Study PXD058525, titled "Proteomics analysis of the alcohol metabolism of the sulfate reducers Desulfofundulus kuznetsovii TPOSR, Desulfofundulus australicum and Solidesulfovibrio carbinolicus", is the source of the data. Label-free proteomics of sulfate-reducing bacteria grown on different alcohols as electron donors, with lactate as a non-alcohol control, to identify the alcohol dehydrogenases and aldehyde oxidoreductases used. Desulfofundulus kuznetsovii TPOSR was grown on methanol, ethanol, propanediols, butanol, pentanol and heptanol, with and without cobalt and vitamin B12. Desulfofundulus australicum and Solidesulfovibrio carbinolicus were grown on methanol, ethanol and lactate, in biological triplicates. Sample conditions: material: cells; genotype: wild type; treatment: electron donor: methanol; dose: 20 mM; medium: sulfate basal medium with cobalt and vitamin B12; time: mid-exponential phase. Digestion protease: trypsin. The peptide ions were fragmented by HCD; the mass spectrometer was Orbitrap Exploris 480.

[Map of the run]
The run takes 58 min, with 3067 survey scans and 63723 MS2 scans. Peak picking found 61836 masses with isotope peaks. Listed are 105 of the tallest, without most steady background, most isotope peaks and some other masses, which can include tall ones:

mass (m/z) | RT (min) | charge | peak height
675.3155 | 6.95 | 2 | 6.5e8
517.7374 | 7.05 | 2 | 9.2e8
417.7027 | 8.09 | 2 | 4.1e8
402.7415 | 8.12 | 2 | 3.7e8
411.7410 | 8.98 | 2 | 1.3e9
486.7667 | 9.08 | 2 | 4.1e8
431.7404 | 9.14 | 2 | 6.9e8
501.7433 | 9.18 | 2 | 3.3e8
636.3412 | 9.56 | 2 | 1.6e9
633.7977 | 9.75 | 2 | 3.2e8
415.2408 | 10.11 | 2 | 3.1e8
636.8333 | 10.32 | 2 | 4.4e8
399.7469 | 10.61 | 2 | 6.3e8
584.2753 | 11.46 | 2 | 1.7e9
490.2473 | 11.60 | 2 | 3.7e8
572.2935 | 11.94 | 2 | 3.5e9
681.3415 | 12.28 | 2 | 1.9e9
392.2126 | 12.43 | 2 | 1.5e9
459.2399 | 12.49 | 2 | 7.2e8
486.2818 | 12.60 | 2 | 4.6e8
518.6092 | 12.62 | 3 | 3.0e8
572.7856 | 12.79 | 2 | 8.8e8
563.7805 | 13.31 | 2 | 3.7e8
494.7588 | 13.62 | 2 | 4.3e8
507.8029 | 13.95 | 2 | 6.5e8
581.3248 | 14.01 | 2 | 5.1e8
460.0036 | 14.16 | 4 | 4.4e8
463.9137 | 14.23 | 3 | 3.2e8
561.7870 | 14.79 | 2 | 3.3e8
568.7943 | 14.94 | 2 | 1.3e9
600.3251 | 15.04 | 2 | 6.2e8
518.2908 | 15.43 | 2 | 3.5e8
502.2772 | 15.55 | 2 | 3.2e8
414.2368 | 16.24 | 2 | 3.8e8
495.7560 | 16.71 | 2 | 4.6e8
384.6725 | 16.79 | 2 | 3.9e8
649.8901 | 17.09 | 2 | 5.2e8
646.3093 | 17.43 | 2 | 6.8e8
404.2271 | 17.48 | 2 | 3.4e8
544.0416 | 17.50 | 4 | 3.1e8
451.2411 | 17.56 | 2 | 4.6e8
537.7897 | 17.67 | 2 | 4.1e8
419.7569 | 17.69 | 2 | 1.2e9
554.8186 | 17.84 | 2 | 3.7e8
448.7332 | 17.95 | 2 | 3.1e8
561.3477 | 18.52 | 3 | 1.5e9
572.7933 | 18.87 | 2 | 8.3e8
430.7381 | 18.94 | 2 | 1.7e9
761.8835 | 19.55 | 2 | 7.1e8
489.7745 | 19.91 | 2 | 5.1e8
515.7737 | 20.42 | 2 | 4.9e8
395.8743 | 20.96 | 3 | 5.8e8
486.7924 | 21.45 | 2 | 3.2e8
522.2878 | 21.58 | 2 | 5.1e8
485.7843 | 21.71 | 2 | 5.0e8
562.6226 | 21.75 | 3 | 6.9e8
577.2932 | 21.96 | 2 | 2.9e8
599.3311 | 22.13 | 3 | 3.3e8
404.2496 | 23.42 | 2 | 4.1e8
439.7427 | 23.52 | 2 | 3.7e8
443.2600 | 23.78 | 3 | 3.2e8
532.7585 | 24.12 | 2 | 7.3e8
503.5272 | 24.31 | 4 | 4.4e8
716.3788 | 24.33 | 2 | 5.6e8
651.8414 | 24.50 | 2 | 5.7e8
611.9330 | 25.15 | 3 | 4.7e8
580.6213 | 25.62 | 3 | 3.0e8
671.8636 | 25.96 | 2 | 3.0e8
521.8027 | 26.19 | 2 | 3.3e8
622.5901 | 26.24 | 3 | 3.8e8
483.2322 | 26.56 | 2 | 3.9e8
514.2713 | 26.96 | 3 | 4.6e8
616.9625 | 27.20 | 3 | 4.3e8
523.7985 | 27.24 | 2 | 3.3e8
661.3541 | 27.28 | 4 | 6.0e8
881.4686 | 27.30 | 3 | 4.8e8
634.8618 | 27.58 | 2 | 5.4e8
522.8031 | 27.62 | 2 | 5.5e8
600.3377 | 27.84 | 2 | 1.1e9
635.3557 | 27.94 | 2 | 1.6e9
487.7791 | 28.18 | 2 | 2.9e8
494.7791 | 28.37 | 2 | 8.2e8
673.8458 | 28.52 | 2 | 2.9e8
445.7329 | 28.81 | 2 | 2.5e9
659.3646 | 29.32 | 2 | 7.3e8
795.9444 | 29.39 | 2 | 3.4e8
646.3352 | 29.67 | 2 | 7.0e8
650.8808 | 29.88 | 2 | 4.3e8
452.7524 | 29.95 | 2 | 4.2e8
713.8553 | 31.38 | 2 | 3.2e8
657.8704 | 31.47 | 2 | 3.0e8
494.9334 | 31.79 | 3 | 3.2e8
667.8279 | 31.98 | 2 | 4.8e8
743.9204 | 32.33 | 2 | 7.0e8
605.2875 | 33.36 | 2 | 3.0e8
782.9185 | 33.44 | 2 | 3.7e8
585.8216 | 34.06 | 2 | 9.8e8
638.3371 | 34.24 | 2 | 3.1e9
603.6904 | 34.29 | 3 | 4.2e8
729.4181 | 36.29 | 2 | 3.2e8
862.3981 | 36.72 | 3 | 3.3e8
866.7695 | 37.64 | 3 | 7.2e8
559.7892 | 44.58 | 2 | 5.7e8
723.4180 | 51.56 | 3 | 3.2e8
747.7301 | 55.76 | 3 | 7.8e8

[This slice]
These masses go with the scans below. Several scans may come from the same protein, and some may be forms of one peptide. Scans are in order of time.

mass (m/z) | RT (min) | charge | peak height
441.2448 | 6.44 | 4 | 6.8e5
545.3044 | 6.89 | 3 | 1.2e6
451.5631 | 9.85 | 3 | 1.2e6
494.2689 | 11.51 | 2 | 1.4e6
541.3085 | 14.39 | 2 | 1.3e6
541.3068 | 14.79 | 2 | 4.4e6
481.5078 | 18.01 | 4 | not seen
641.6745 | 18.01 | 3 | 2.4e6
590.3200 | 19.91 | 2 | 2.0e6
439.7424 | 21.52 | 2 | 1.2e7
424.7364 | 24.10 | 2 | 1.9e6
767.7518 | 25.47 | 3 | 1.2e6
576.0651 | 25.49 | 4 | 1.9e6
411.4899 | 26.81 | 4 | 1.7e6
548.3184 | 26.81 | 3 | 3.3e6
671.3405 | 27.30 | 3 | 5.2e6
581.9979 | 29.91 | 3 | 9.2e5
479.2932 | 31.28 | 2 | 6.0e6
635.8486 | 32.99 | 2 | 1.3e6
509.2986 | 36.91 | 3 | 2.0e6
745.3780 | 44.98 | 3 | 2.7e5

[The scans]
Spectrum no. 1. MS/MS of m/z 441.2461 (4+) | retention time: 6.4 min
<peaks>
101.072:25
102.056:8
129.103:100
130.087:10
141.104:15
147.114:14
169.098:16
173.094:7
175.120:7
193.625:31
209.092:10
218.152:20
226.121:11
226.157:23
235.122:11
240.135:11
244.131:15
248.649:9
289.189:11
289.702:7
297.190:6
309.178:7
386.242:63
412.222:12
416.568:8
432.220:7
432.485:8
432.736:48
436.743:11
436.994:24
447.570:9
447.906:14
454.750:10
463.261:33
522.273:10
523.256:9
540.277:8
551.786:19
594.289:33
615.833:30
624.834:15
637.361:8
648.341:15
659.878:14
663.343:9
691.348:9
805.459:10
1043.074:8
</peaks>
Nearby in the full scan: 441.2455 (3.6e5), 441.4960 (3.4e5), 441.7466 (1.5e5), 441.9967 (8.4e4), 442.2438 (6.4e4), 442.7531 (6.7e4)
Candidates, best first:
1. EADKPAPKPADKQPAAK	fairly confident, 90%
Fragment annotation:
  147.114 y1+
  218.152 y2+
  289.189 y3+
  386.242 y4+
  193.625 y4++
  463.261 y9++
  309.178 y9+++
  659.878 y13++
  624.834 b12++
  129.103 y1-H2O+
  130.087 y1-NH3+
  454.750 y9-NH3++
  523.256 b5-H2O+
  594.289 b6-H2O+
  691.348 b7-H2O+
  551.786 b11-H2O++
  615.833 b12-H2O++
  102.056 a1+
  173.094 a2+
  436.743 prec-H2O++++
  436.994 prec-NH3++++
  141.104 int(PA-CO)
  169.098 int(PA)
  226.121 int(QP)
  226.157 int(KP)
  240.135 int(PAA)
  244.131 int(DK)
  412.222 int(ADKP)
  540.277 int(PADKQ)
  101.072 imm. Q

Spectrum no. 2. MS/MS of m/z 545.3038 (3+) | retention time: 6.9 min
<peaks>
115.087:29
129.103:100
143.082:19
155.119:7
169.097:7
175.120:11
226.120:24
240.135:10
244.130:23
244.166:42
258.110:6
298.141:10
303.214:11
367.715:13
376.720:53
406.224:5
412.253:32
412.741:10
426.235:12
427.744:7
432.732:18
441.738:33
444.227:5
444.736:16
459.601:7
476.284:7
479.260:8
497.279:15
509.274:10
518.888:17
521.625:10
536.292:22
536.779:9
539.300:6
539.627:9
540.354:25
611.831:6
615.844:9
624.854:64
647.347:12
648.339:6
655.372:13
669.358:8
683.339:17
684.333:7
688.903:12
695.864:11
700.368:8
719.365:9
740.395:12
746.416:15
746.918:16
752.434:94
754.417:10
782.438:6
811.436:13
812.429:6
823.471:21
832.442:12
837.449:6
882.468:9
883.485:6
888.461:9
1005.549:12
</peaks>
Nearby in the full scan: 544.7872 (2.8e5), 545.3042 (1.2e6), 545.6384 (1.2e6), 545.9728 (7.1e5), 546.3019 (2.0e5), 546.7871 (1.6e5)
Candidates, best first:
1. AADKPAEKAPDKPAPK	confident, 99%
Fragment annotation:
  244.166 y2+
  412.253 y4+
  540.354 y5+
  655.372 y6+
  752.434 y7+
  376.720 y7++
  823.471 y8+
  476.284 y9++
  624.854 y12++
  688.903 y13++
  459.601 y13+++
  746.416 y14++
  521.625 y15+++
  143.082 b2+
  258.110 b3+
  683.339 b7+
  811.436 b8+
  406.224 b8++
  882.468 b9+
  441.738 b9++
  611.831 b12++
  695.864 b14++
  129.103 y1-H2O+
  367.715 y7-H2O++
  615.844 y12-H2O++
  536.292 b6-H2O+
  432.732 b9-H2O++
  115.087 a2+
  539.300 prec-H2O+++
  539.627 prec-NH3+++
  169.097 int(PA)
  244.130 int(DK)
  298.141 int(PAE)
  426.235 int(KPAE)
  509.274 int(PDKPA)
  746.918 y14++ 13C

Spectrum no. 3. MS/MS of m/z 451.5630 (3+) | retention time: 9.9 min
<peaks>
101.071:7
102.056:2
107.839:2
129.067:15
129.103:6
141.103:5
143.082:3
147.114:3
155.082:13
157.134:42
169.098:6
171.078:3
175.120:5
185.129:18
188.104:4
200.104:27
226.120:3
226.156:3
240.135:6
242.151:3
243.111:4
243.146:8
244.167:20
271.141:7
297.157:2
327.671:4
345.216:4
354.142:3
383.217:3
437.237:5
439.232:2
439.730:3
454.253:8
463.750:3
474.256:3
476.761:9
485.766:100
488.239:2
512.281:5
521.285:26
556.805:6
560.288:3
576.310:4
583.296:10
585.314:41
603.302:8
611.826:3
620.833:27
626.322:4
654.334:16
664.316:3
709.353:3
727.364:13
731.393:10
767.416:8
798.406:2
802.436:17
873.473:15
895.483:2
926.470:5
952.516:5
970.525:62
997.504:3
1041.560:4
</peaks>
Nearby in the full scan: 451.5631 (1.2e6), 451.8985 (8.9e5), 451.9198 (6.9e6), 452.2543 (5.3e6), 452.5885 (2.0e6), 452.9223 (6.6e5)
Candidates, best first:
1. NTQNQLAEAHAR	fairly confident, 90%
Fragment annotation:
  175.120 y1+
  383.217 y3+
  454.253 y4+
  583.296 y5+
  654.334 y6+
  327.671 y6++
  767.416 y7+
  895.483 y8+
  439.232 y8-H2O++
  439.730 y8-NH3++
  560.288 y10-H2O++
  188.104 a2+
  101.071 imm. Q
  102.056 imm. E
Apparently also in the isolation window: LAGAAPAAKEETPK (3+), giving y1+ 147.114, b2+ 185.129, b3+ 242.151, y2+ 244.167, y3+ 345.216, y4+ 474.256, y5+ 603.302, y6+ 731.393, y7+ 802.436, y8+ 873.473, y9+ 970.525, y10+ 1041.560

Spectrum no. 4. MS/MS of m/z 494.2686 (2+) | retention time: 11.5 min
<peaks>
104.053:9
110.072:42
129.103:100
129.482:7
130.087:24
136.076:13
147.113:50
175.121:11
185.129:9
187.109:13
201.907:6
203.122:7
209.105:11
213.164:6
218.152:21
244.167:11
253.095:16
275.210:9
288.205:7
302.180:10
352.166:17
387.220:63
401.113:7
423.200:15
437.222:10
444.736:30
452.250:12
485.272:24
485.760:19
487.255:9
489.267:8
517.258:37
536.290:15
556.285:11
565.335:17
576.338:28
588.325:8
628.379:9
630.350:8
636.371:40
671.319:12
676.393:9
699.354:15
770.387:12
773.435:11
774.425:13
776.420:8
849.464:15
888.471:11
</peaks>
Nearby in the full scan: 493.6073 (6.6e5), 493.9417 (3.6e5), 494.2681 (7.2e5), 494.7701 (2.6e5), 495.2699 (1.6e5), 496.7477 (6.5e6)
Candidates, best first:
1. VDHALYAAK	confident, 99%
Fragment annotation:
  147.113 y1+
  218.152 y2+
  452.250 y4+
  565.335 y5+
  636.371 y6+
  773.435 y7+
  387.220 y7++
  888.471 y8+
  444.736 y8++
  352.166 b3+
  423.200 b4+
  536.290 b5+
  699.354 b6+
  770.387 b7+
  129.103 y1-H2O+
  130.087 y1-NH3+
  187.109 a2+
  485.272 prec-H2O++
  485.760 prec-NH3++
  185.129 int(AL)
  209.105 int(HA)
  253.095 int(DH)
  110.072 imm. H
  136.076 imm. Y

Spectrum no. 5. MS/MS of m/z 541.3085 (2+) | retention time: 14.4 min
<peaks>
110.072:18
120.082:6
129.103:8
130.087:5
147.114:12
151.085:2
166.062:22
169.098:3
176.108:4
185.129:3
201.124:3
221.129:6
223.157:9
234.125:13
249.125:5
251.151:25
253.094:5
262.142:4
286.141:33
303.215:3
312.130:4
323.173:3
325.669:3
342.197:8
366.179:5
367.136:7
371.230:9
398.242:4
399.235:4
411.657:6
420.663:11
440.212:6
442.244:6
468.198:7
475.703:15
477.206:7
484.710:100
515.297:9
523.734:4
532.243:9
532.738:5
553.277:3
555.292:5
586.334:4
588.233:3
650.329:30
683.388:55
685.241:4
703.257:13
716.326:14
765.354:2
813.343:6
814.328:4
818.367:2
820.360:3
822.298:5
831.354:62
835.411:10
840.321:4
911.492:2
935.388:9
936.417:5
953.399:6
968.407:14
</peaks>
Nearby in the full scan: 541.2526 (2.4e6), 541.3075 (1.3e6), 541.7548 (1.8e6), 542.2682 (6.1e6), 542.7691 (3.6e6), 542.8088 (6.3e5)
Candidates, best first:
1. LGDLPAPDRK	confident, 99%
Fragment annotation:
  147.114 y1+
  303.215 y2+
  515.297 y4+
  586.334 y5+
  683.388 y6+
  342.197 y6++
  911.492 y8+
  286.141 b3+
  129.103 y1-H2O+
  130.087 y1-NH3+

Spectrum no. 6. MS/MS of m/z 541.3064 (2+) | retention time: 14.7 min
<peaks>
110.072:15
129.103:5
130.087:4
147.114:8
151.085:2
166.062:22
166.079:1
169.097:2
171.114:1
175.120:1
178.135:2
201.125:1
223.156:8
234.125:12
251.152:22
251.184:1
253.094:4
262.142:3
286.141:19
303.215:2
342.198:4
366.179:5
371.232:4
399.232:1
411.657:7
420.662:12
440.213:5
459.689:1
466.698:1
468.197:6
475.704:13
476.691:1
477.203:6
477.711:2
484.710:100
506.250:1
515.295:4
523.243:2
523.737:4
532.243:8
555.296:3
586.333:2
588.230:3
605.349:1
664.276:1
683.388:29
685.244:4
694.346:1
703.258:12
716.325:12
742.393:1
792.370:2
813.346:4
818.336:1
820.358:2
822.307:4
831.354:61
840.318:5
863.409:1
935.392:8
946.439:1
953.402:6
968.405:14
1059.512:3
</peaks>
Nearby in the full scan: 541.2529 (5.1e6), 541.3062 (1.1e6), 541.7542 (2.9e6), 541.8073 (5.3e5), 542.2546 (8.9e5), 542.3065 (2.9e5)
Same precursor as scan 5 and at about the same time. Recurring here: scan 5's b3+, y1+, y2+, y4+, y5+, y6+ and y6++.
Candidates, best first:
1. LGDLPAPDRK	fairly confident, 90%
Fragment annotation:
  147.114 y1+
  303.215 y2+
  515.295 y4+
  586.333 y5+
  683.388 y6+
  342.198 y6++
  171.114 b2+
  286.141 b3+
  129.103 y1-H2O+
  130.087 y1-NH3+

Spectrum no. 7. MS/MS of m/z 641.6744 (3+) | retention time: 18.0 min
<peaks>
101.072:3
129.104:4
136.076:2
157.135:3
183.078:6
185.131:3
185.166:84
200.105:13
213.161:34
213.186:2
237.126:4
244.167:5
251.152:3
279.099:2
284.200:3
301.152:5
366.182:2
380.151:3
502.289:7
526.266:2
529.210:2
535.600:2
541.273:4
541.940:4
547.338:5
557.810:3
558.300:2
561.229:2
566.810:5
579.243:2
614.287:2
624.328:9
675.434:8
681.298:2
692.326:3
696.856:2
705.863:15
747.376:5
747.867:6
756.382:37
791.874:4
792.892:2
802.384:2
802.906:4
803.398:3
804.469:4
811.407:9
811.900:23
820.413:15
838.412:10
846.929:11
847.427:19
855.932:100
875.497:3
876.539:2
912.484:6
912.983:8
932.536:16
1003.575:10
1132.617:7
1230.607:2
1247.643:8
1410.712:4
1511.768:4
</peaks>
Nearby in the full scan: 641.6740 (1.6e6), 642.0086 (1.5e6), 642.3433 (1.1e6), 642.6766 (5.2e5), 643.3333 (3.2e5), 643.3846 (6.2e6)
Candidates, best first:
1. VIAQTYDEAGAEKRFPK	confident, 99%
Fragment annotation:
  244.167 y2+
  547.338 y4+
  675.434 y5+
  804.469 y6+
  932.536 y8+
  1003.575 y9+
  502.289 y9++
  1132.617 y10+
  566.810 y10++
  1247.643 y11+
  624.328 y11++
  1410.712 y12+
  705.863 y12++
  1511.768 y13+
  756.382 y13++
  820.413 y14++
  855.932 y15++
  912.484 y16++
  213.161 b2+
  284.200 b3+
  129.104 y1-H2O+
  557.810 y10-H2O++
  558.300 y10-NH3++
  1230.607 y11-NH3+
  696.856 y12-H2O++
  747.376 y13-H2O++
  747.867 y13-NH3++
  811.407 y14-H2O++
  811.900 y14-NH3++
  846.929 y15-H2O++
  847.427 y15-NH3++
  185.166 a2+
  157.135 int(IA-CO)
  185.131 int(IA)
  200.105 int(AQ)
  279.099 int(YD)
  301.152 int(AQT)
  101.072 imm. Q
  136.076 imm. Y
  912.983 y16++ 13C

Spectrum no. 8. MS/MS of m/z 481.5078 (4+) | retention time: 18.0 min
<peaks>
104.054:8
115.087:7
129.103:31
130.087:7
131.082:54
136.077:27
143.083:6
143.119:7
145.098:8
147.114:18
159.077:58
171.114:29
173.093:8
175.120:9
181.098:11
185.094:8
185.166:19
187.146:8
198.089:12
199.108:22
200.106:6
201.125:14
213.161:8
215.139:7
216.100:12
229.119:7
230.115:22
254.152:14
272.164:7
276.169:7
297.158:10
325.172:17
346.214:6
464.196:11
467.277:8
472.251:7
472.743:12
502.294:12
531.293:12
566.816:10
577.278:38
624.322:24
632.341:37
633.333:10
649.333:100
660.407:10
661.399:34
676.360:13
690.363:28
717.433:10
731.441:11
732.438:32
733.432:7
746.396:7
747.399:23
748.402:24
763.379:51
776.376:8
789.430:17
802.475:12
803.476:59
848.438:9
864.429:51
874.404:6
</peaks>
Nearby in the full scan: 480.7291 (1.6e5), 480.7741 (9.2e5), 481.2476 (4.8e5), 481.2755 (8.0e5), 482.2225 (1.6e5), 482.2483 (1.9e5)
The same neutral mass as scan 7, in a different charge state and at about the same time. Shared peaks include scan 7's b2+, y9++, y10++ and y11++.
Candidates, best first:
1. VIAQTYDEAGAEKRFPK	fairly confident, 90%
Fragment annotation:
  147.114 y1+
  502.294 y9++
  566.816 y10++
  624.322 y11++
  213.161 b2+
  676.360 b6+
  129.103 y1-H2O+
  130.087 y1-NH3+
  185.166 a2+
  136.077 imm. Y

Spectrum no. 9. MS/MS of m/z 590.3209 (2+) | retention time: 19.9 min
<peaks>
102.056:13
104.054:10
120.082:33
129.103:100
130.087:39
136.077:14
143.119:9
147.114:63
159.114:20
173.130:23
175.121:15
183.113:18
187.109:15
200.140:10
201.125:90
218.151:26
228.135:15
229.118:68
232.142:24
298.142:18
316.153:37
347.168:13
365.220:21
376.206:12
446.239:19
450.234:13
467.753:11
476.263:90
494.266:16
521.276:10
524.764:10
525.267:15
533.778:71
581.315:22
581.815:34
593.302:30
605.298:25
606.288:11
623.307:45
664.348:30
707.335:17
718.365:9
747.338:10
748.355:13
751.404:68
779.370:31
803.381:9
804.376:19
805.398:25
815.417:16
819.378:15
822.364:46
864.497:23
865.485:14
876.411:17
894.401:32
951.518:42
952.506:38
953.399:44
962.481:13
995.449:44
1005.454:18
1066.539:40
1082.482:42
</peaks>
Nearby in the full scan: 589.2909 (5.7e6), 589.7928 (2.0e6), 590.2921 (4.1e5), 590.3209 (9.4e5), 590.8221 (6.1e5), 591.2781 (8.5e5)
Candidates, best first:
1. LDSLKEEFAK	confident, 99%
Fragment annotation:
  147.114 y1+
  218.151 y2+
  365.220 y3+
  494.266 y4+
  623.307 y5+
  751.404 y6+
  376.206 y6++
  864.497 y7+
  951.518 y8+
  476.263 y8++
  1066.539 y9+
  533.778 y9++
  229.118 b2+
  316.153 b3+
  815.417 b7+
  962.481 b8+
  129.103 y1-H2O+
  130.087 y1-NH3+
  200.140 y2-H2O+
  605.298 y5-H2O+
  606.288 y5-NH3+
  467.753 y8-NH3++
  524.764 y9-H2O++
  525.267 y9-NH3++
  298.142 b3-H2O+
  201.125 a2+
  581.315 prec-H2O++
  581.815 prec-NH3++
  102.056 imm. E
  120.082 imm. F
Apparently also in the isolation window: VSTDDAFVDGR (2+), giving y1+ 175.121, b2+ 187.109, y2+ 232.142, y3+ 347.168, y4+ 446.239, y6+ 664.348, y7+ 779.370, y8+ 894.401, y9+ 995.449, y10+ 1082.482

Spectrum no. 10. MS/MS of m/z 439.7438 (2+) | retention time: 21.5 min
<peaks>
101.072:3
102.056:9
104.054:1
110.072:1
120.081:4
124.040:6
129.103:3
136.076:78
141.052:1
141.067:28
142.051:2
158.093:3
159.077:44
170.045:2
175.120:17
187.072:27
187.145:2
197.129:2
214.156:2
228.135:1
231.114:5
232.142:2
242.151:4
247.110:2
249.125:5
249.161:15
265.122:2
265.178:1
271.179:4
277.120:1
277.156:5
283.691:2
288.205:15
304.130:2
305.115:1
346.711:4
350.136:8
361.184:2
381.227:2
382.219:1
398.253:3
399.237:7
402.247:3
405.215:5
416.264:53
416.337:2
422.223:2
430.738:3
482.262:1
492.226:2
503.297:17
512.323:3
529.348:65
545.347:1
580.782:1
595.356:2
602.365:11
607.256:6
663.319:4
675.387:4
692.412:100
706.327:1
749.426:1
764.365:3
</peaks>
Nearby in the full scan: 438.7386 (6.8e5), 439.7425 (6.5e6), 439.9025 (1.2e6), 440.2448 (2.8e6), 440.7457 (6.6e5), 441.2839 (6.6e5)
Candidates, best first:
1. GEYLQIR	fairly confident, 85%
Fragment annotation:
  175.120 y1+
  288.205 y2+
  416.264 y3+
  529.348 y4+
  265.178 y4++
  692.412 y5+
  346.711 y5++
  187.072 b2+
  350.136 b3+
  158.093 y1-NH3+
  271.179 y2-NH3+
  398.253 y3-H2O+
  399.237 y3-NH3+
  512.323 y4-NH3+
  675.387 y5-NH3+
  159.077 a2+
  430.738 prec-H2O++
  214.156 int(LQ-CO)
  242.151 int(LQ)
  249.161 int(YL-CO)
  277.156 int(YL)
  405.215 int(YLQ)
  101.072 imm. Q
  102.056 imm. E
  136.076 imm. Y

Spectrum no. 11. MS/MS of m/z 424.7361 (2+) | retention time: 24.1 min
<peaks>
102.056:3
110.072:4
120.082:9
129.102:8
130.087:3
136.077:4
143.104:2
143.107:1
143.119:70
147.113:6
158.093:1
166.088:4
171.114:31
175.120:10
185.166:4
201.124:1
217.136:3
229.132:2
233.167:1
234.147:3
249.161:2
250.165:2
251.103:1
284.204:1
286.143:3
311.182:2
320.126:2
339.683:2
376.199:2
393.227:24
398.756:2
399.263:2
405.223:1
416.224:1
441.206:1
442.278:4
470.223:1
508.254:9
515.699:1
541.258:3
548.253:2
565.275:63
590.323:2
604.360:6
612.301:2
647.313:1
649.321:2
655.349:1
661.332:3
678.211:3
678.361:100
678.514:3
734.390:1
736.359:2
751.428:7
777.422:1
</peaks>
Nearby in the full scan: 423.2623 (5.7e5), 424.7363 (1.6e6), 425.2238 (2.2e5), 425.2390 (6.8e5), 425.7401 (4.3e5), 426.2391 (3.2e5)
Candidates, best first:
1. AVLGDFAR	confident, 99%
Fragment annotation:
  175.120 y1+
  393.227 y3+
  508.254 y4+
  565.275 y5+
  678.361 y6+
  339.683 y6++
  777.422 y7+
  171.114 b2+
  158.093 y1-NH3+
  229.132 y2-NH3+
  376.199 y3-NH3+
  548.253 y5-NH3+
  661.332 y6-NH3+
  143.119 a2+
  416.224 prec-NH3++
  286.143 int(LGD)
  320.126 int(GDF)
  120.082 imm. F

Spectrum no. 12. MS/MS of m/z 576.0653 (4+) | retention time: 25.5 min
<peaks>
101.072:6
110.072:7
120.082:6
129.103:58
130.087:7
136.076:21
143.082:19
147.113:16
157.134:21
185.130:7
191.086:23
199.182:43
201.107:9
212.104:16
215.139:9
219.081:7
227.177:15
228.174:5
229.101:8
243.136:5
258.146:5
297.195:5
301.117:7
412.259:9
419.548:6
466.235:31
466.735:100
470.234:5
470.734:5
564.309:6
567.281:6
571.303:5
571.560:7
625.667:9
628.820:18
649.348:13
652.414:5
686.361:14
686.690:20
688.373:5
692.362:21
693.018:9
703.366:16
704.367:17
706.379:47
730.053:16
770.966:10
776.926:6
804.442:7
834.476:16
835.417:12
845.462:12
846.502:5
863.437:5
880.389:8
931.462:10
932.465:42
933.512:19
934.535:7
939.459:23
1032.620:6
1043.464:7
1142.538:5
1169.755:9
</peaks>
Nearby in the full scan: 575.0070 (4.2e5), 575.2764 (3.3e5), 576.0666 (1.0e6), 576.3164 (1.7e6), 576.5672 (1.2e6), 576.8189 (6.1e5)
Candidates, best first:
1. ILEAGQHNATAYVVKPFSVEK	confident, 99%
Fragment annotation:
  147.113 y1+
  706.379 y6+
  834.476 y7+
  1032.620 y9+
  776.926 y14++
  845.462 y15++
  625.667 y17+++
  649.348 y18+++
  692.362 y19+++
  730.053 y20+++
  227.177 b2+
  863.437 b8+
  129.103 y1-H2O+
  130.087 y1-NH3+
  258.146 y2-H2O+
  688.373 y6-H2O+
  199.182 a2+
  571.560 prec-H2O++++
  101.072 imm. Q
  110.072 imm. H
  120.082 imm. F
  136.076 imm. Y

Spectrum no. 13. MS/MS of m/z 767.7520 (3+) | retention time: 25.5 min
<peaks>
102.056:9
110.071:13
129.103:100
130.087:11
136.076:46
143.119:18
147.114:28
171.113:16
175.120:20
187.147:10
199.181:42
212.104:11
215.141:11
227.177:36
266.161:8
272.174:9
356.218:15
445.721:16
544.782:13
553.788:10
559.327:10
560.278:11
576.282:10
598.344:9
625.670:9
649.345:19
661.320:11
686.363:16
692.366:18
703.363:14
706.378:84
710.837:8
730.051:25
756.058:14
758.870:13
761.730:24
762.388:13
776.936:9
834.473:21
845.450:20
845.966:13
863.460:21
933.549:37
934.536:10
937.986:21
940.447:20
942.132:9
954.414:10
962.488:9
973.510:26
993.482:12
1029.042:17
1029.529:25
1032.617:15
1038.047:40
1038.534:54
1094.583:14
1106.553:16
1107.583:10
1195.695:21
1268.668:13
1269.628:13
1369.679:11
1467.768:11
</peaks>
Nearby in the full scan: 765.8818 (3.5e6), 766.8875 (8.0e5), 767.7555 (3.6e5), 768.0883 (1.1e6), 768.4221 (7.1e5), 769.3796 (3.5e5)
Same neutral mass as scan 12, in a different charge state and at about the same time. The peaks in common include scan 12's y1+, y6+, y7+, y9+, y14++, y15++, y18+++ and y20+++.
Candidates, best first:
1. ILEAGQHNATAYVVKPFSVEK	confident, 99%
Fragment annotation:
  147.114 y1+
  706.378 y6+
  834.473 y7+
  933.549 y8+
  1032.617 y9+
  1195.695 y10+
  598.344 y10++
  776.936 y14++
  845.450 y15++
  937.986 y17++
  973.510 y18++
  649.345 y18+++
  1038.047 y19++
  1094.583 y20++
  730.051 y20+++
  227.177 b2+
  356.218 b3+
  1106.553 b11+
  553.788 b11++
  1269.628 b12+
  1467.768 b14+
  129.103 y1-H2O+
  130.087 y1-NH3+
  1029.042 y19-H2O++
  1029.529 y19-NH3++
  544.782 b11-H2O++
  199.181 a2+
  761.730 prec-H2O+++
  560.278 int(PFSVE)
  102.056 imm. E
  110.071 imm. H
  136.076 imm. Y

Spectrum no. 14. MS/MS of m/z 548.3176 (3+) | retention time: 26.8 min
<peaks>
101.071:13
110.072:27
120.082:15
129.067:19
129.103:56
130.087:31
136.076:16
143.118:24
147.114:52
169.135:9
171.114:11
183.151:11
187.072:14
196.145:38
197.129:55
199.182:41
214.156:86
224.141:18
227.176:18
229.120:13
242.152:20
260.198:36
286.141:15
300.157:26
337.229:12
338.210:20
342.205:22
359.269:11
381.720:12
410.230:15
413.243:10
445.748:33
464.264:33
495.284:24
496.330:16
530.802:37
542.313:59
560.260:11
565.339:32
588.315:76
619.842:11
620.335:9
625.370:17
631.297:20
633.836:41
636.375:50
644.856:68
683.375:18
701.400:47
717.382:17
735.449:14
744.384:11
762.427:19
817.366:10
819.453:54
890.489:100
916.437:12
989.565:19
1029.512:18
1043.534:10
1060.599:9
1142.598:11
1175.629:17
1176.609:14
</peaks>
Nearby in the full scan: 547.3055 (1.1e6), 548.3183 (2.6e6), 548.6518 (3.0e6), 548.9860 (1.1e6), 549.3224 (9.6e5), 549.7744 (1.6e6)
Candidates, best first:
1. QILLDAVAGHEHVLK	confident, 99%
Fragment annotation:
  147.114 y1+
  260.198 y2+
  359.269 y3+
  496.330 y4+
  625.370 y5+
  762.427 y6+
  381.720 y6++
  819.453 y7+
  410.230 y7++
  890.489 y8+
  445.748 y8++
  989.565 y9+
  495.284 y9++
  1060.599 y10+
  530.802 y10++
  1175.629 y11+
  588.315 y11++
  644.856 y12++
  701.400 y13++
  242.152 b2+
  129.103 y1-H2O+
  130.087 y1-NH3+
  224.141 b2-H2O+
  337.229 b3-H2O+
  338.210 b3-NH3+
  565.339 b5-H2O+
  636.375 b6-H2O+
  735.449 b7-H2O+
  633.836 b12-H2O++
  683.375 b13-H2O++
  101.071 a1+
  214.156 a2+
  542.313 prec-H2O+++
  129.067 int(AG)
  143.118 int(AV-CO)
  171.114 int(AV)
  187.072 int(DA)
  199.182 int(IL-CO)
  227.176 int(IL)
  229.120 int(LD)
  286.141 int(DAV)
  300.157 int(LDA)
  342.205 int(LLD)
  413.243 int(LLDA)
  110.072 imm. H

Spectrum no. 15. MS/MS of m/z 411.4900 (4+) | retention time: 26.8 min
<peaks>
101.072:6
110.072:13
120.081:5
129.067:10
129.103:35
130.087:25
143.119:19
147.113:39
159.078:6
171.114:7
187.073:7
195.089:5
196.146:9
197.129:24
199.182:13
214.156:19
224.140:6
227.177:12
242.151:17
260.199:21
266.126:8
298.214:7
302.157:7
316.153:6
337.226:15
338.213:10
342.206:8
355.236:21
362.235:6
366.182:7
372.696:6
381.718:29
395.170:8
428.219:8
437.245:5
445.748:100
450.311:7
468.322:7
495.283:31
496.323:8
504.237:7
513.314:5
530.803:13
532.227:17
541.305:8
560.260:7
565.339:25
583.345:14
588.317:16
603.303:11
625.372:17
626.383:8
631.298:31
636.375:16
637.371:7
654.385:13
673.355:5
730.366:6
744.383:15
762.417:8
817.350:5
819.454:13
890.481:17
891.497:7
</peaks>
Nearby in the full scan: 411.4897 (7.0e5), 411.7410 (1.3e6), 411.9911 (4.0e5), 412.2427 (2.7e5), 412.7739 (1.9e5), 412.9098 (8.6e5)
Same neutral mass as scan 14, at another charge and at about the same time. The peaks in common include that scan's y5+, y6++, y7+, y8+, y8++, y9++, y10++ and y11++.
Candidates, best first:
1. QILLDAVAGHEHVLK	confident, 99%
Fragment annotation:
  147.113 y1+
  260.199 y2+
  496.323 y4+
  625.372 y5+
  381.718 y6++
  819.454 y7+
  890.481 y8+
  445.748 y8++
  495.283 y9++
  530.803 y10++
  588.317 y11++
  242.151 b2+
  355.236 b3+
  468.322 b4+
  583.345 b5+
  654.385 b6+
  129.103 y1-H2O+
  130.087 y1-NH3+
  224.140 b2-H2O+
  337.226 b3-H2O+
  338.213 b3-NH3+
  450.311 b4-H2O+
  565.339 b5-H2O+
  636.375 b6-H2O+
  101.072 a1+
  214.156 a2+
  129.067 int(AG)
  143.119 int(AV-CO)
  159.078 int(DA-CO)
  171.114 int(AV)
  187.073 int(DA)
  195.089 int(GH)
  199.182 int(IL-CO)
  227.177 int(IL)
  266.126 int(AGH)
  342.206 int(LLD)
  366.182 int(EHV)
  395.170 int(AGHE)
  110.072 imm. H

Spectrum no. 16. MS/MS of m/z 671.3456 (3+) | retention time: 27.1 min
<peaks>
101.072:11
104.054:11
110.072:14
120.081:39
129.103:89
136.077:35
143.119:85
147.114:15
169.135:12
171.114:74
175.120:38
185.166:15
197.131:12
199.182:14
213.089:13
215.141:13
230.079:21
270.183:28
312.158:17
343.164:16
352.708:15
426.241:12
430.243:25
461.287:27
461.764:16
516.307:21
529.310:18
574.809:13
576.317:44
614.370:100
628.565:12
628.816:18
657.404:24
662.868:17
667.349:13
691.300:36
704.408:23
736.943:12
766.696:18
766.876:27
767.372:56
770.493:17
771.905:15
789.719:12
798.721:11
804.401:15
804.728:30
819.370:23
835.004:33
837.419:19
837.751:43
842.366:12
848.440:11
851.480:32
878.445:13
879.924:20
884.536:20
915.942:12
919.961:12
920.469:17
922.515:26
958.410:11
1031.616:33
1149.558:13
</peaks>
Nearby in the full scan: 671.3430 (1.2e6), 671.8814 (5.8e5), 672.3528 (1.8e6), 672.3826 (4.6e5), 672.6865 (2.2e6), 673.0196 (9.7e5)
Candidates, best first:
1. LIFKDAYLASAQGENSER	tentative, 60%
Fragment annotation:
  175.120 y1+
  691.300 y6+
  819.370 y7+
  851.480 b7+
  426.241 b7++
  199.182 a2+
  101.072 imm. Q
  120.081 imm. F
  136.077 imm. Y

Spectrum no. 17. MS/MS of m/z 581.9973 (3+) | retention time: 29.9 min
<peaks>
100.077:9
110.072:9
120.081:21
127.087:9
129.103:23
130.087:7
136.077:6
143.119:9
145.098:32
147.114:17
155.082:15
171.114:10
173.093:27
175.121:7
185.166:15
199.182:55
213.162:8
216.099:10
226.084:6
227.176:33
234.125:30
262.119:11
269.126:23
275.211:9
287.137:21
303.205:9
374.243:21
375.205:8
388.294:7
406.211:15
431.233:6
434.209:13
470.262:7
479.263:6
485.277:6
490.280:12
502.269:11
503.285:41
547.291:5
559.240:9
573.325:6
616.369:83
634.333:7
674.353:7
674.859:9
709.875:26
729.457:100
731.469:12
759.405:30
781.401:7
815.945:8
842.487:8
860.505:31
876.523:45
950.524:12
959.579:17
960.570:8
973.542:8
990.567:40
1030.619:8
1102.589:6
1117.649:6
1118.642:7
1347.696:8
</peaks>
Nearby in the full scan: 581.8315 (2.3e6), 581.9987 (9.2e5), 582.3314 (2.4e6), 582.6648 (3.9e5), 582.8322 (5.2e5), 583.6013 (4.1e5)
Candidates, best first:
1. ILVADDSAVMQNVLKK	confident, 99%
Fragment annotation:
  147.114 y1+
  275.211 y2+
  388.294 y3+
  729.457 y6+
  860.505 y7+
  959.579 y8+
  1030.619 y9+
  1117.649 y10+
  1347.696 y12+
  674.353 y12++
  709.875 y13++
  759.405 y14++
  815.945 y15++
  227.176 b2+
  129.103 y1-H2O+
  130.087 y1-NH3+
  199.182 a2+
  674.859 y12++ 13C
Apparently also in the isolation window: ATNFLIEAGVK (2+), giving b2+ 173.093, b3+ 287.137, y3+ 303.205, y4+ 374.243, b4+ 434.209, y5+ 503.285, b5+ 547.291, y6+ 616.369, y8+ 876.523, y9+ 990.567

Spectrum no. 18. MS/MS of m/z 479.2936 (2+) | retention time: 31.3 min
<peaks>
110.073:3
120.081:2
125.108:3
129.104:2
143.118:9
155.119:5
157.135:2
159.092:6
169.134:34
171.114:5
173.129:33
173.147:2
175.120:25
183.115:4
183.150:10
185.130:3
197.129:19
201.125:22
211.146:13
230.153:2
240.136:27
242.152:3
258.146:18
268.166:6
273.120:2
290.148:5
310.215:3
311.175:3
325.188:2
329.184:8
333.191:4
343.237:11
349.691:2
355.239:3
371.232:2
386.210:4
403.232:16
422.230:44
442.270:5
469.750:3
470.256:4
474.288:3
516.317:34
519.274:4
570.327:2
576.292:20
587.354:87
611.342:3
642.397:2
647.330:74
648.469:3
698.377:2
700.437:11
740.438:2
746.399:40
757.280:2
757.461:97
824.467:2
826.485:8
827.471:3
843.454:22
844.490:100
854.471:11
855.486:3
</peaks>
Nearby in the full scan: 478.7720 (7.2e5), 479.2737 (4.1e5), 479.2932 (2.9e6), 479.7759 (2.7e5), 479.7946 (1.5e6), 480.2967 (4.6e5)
Candidates, best first:
1. LSGLALLDR	confident, 99%
Fragment annotation:
  175.120 y1+
  290.148 y2+
  403.232 y3+
  516.317 y4+
  587.354 y5+
  700.437 y6+
  757.461 y7+
  844.490 y8+
  201.125 b2+
  258.146 b3+
  371.232 b4+
  442.270 b5+
  273.120 y2-NH3+
  386.210 y3-NH3+
  570.327 y5-NH3+
  740.438 y7-NH3+
  826.485 y8-H2O+
  827.471 y8-NH3+
  183.115 b2-H2O+
  240.136 b3-H2O+
  173.129 a2+
  230.153 a3+
  343.237 a4+
  143.118 int(GL-CO)
  157.135 int(LA-CO)
  171.114 int(GL)
  185.130 int(LA)
  242.152 int(GLA)
  329.184 int(SGLA)
  355.239 int(GLAL)

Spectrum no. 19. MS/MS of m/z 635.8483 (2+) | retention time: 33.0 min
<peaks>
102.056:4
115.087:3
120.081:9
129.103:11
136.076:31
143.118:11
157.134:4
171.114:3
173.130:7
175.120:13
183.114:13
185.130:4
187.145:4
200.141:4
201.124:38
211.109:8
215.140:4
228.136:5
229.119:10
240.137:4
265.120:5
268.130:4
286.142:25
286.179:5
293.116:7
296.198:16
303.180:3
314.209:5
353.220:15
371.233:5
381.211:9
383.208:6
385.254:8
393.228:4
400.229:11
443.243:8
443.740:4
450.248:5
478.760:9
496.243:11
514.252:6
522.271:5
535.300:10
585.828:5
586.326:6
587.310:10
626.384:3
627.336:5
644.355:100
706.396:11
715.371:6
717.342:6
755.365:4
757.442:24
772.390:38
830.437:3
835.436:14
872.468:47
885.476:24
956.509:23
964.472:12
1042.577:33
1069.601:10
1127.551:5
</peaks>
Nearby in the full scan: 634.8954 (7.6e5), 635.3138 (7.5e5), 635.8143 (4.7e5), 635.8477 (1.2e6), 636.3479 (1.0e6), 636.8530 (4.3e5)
Candidates, best first:
1. EVGIDIPFPQR	confident, 99%
Fragment annotation:
  175.120 y1+
  303.180 y2+
  400.229 y3+
  644.355 y5+
  757.442 y6+
  872.468 y7+
  1042.577 y9+
  229.119 b2+
  286.142 b3+
  514.252 b5+
  627.336 b6+
  383.208 y3-NH3+
  211.109 b2-H2O+
  268.130 b3-H2O+
  381.211 b4-H2O+
  496.243 b5-H2O+
  102.056 a1+
  201.124 a2+
  143.118 int(GI-CO)
  171.114 int(GI)
  120.081 imm. F

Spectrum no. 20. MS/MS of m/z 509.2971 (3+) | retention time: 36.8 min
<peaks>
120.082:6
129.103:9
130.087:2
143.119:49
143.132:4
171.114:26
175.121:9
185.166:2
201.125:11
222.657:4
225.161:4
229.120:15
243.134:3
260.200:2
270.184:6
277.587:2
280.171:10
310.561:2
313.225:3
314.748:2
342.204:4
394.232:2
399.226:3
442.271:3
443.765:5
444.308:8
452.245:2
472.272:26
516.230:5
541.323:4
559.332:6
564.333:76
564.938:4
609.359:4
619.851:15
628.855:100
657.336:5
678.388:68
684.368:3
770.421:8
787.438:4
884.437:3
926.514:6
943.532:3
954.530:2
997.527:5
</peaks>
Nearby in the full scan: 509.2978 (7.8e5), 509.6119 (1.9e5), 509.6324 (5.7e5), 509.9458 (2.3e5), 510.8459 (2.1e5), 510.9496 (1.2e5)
Candidates, best first:
1. GLVELAGVLDDRIR	confident, 99%
Fragment annotation:
  175.121 y1+
  444.308 y3+
  222.657 y3++
  559.332 y4+
  280.171 y4++
  787.438 y6+
  394.232 y6++
  443.765 y7++
  943.532 y8+
  472.272 y8++
  564.333 y10++
  628.855 y11++
  678.388 y12++
  171.114 b2+
  270.184 b3+
  399.226 b4+
  619.851 b12++
  541.323 y4-H2O+
  657.336 y5-NH3+
  770.421 y6-NH3+
  926.514 y8-NH3+
  143.119 a2+
  201.125 int(VE-CO)
  229.120 int(VE)
  243.134 int(EL)
  342.204 int(LVE)

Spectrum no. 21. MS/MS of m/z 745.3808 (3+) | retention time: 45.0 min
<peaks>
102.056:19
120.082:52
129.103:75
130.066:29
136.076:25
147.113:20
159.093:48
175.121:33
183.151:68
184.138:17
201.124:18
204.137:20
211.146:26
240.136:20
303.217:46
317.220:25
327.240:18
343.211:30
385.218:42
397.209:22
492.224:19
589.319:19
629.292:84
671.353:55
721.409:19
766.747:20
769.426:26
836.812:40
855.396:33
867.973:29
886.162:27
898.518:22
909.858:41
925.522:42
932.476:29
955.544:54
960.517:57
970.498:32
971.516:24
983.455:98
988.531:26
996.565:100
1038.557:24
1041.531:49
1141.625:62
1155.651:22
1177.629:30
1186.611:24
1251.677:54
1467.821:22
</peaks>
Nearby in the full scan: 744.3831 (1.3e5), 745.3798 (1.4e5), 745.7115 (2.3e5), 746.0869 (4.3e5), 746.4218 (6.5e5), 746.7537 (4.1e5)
Candidates, best first:
1. RLEDDPEQPIADAIGYYLR	fairly confident, 90%
Fragment annotation:
  175.121 y1+
  671.353 y5+
  970.498 y8+
  1041.531 y9+
  1251.677 y11+
  629.292 b5+
  855.396 b7+
  983.455 b8+
  492.224 b8++
  397.209 int(PIAD)
  102.056 imm. E
  136.076 imm. Y
Apparently also in the isolation window: DFGVRPLIGWVAGVHLSDLGK (3+), giving y1+ 147.113, y3+ 317.220, y7+ 769.426, b8+ 898.518, b9+ 955.544, b10+ 1141.625, b14+ 1467.821

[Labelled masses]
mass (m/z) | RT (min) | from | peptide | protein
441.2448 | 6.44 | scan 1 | EADKPAPKPADKQPAAK | Mechanosensitive ion channel protein (A0A4P6HLZ3)
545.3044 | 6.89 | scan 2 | AADKPAEKAPDKPAPK | Mechanosensitive ion channel protein (A0A4P6HLZ3)
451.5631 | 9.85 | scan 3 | NTQNQLAEAHAR | diguanylate cyclase (A0A4P6HLP1)
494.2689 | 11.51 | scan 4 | VDHALYAAK | diguanylate cyclase (A0A4P6HLP1)
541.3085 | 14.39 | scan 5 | LGDLPAPDRK | Uncharacterized protein (A0A4P6HMW8)
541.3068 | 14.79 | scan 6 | LGDLPAPDRK | Uncharacterized protein (A0A4P6HMW8)
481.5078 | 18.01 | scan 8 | VIAQTYDEAGAEKRFPK | Uncharacterized protein (A0A4P6HMW8)
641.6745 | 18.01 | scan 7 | VIAQTYDEAGAEKRFPK | Uncharacterized protein (A0A4P6HMW8)
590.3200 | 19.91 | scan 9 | LDSLKEEFAK | Mechanosensitive ion channel protein (A0A4P6HLZ3)
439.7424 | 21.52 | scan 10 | GEYLQIR | Uncharacterized protein (A0A4P6HMW8)
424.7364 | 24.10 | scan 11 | AVLGDFAR | Mechanosensitive ion channel protein (A0A4P6HLZ3)
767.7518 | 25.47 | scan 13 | ILEAGQHNATAYVVKPFSVEK | Response regulator (A0A4P6HFT3)
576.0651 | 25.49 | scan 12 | ILEAGQHNATAYVVKPFSVEK | Response regulator (A0A4P6HFT3)
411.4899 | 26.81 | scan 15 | QILLDAVAGHEHVLK | Mechanosensitive ion channel protein (A0A4P6HLZ3)
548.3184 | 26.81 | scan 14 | QILLDAVAGHEHVLK | Mechanosensitive ion channel protein (A0A4P6HLZ3)
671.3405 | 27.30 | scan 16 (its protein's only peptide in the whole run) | LIFKDAYLASAQGENSER (uncertain) | Uncharacterized protein (A0A4P6HKS0), if the peptide is right (rests on one peptide)
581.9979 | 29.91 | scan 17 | ILVADDSAVMQNVLKK | Response regulator (A0A4P6HFT3)
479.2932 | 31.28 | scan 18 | LSGLALLDR | Response regulator (A0A4P6HFT3)
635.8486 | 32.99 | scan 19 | EVGIDIPFPQR | Mechanosensitive ion channel protein (A0A4P6HLZ3)
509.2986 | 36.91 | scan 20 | GLVELAGVLDDRIR | Uncharacterized protein (A0A4P6HMW8)
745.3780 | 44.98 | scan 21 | RLEDDPEQPIADAIGYYLR | Mechanosensitive ion channel protein (A0A4P6HLZ3)

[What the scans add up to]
- Scans 1, 2, 9, 11, 14, 15, 19 and 21: 7 peptides of Mechanosensitive ion channel protein (C3Y92_12630, A0A4P6HLZ3, Solidesulfovibrio carbinolicus). These scans cover residues 80-112, 197-204, 230-258, 793-807 and 854-864 of its 885 residues.
- Scans 3 and 4: 2 peptides of diguanylate cyclase (C3Y92_13110, A0A4P6HLP1, Solidesulfovibrio carbinolicus). These scans cover residues 119-130 and 281-289 of its 299 residues.
- Scans 5, 6, 7, 8, 10 and 20: 4 peptides of Uncharacterized protein (C3Y92_14695, A0A4P6HMW8, Solidesulfovibrio carbinolicus). These scans cover residues 2-25 and 43-66 of its 115 residues.
- Scans 12, 13, 17 and 18: 3 peptides of Response regulator (C3Y92_01430, A0A4P6HFT3, Solidesulfovibrio carbinolicus). These scans cover residues 7-22, 63-71 and 95-115 of its 126 residues.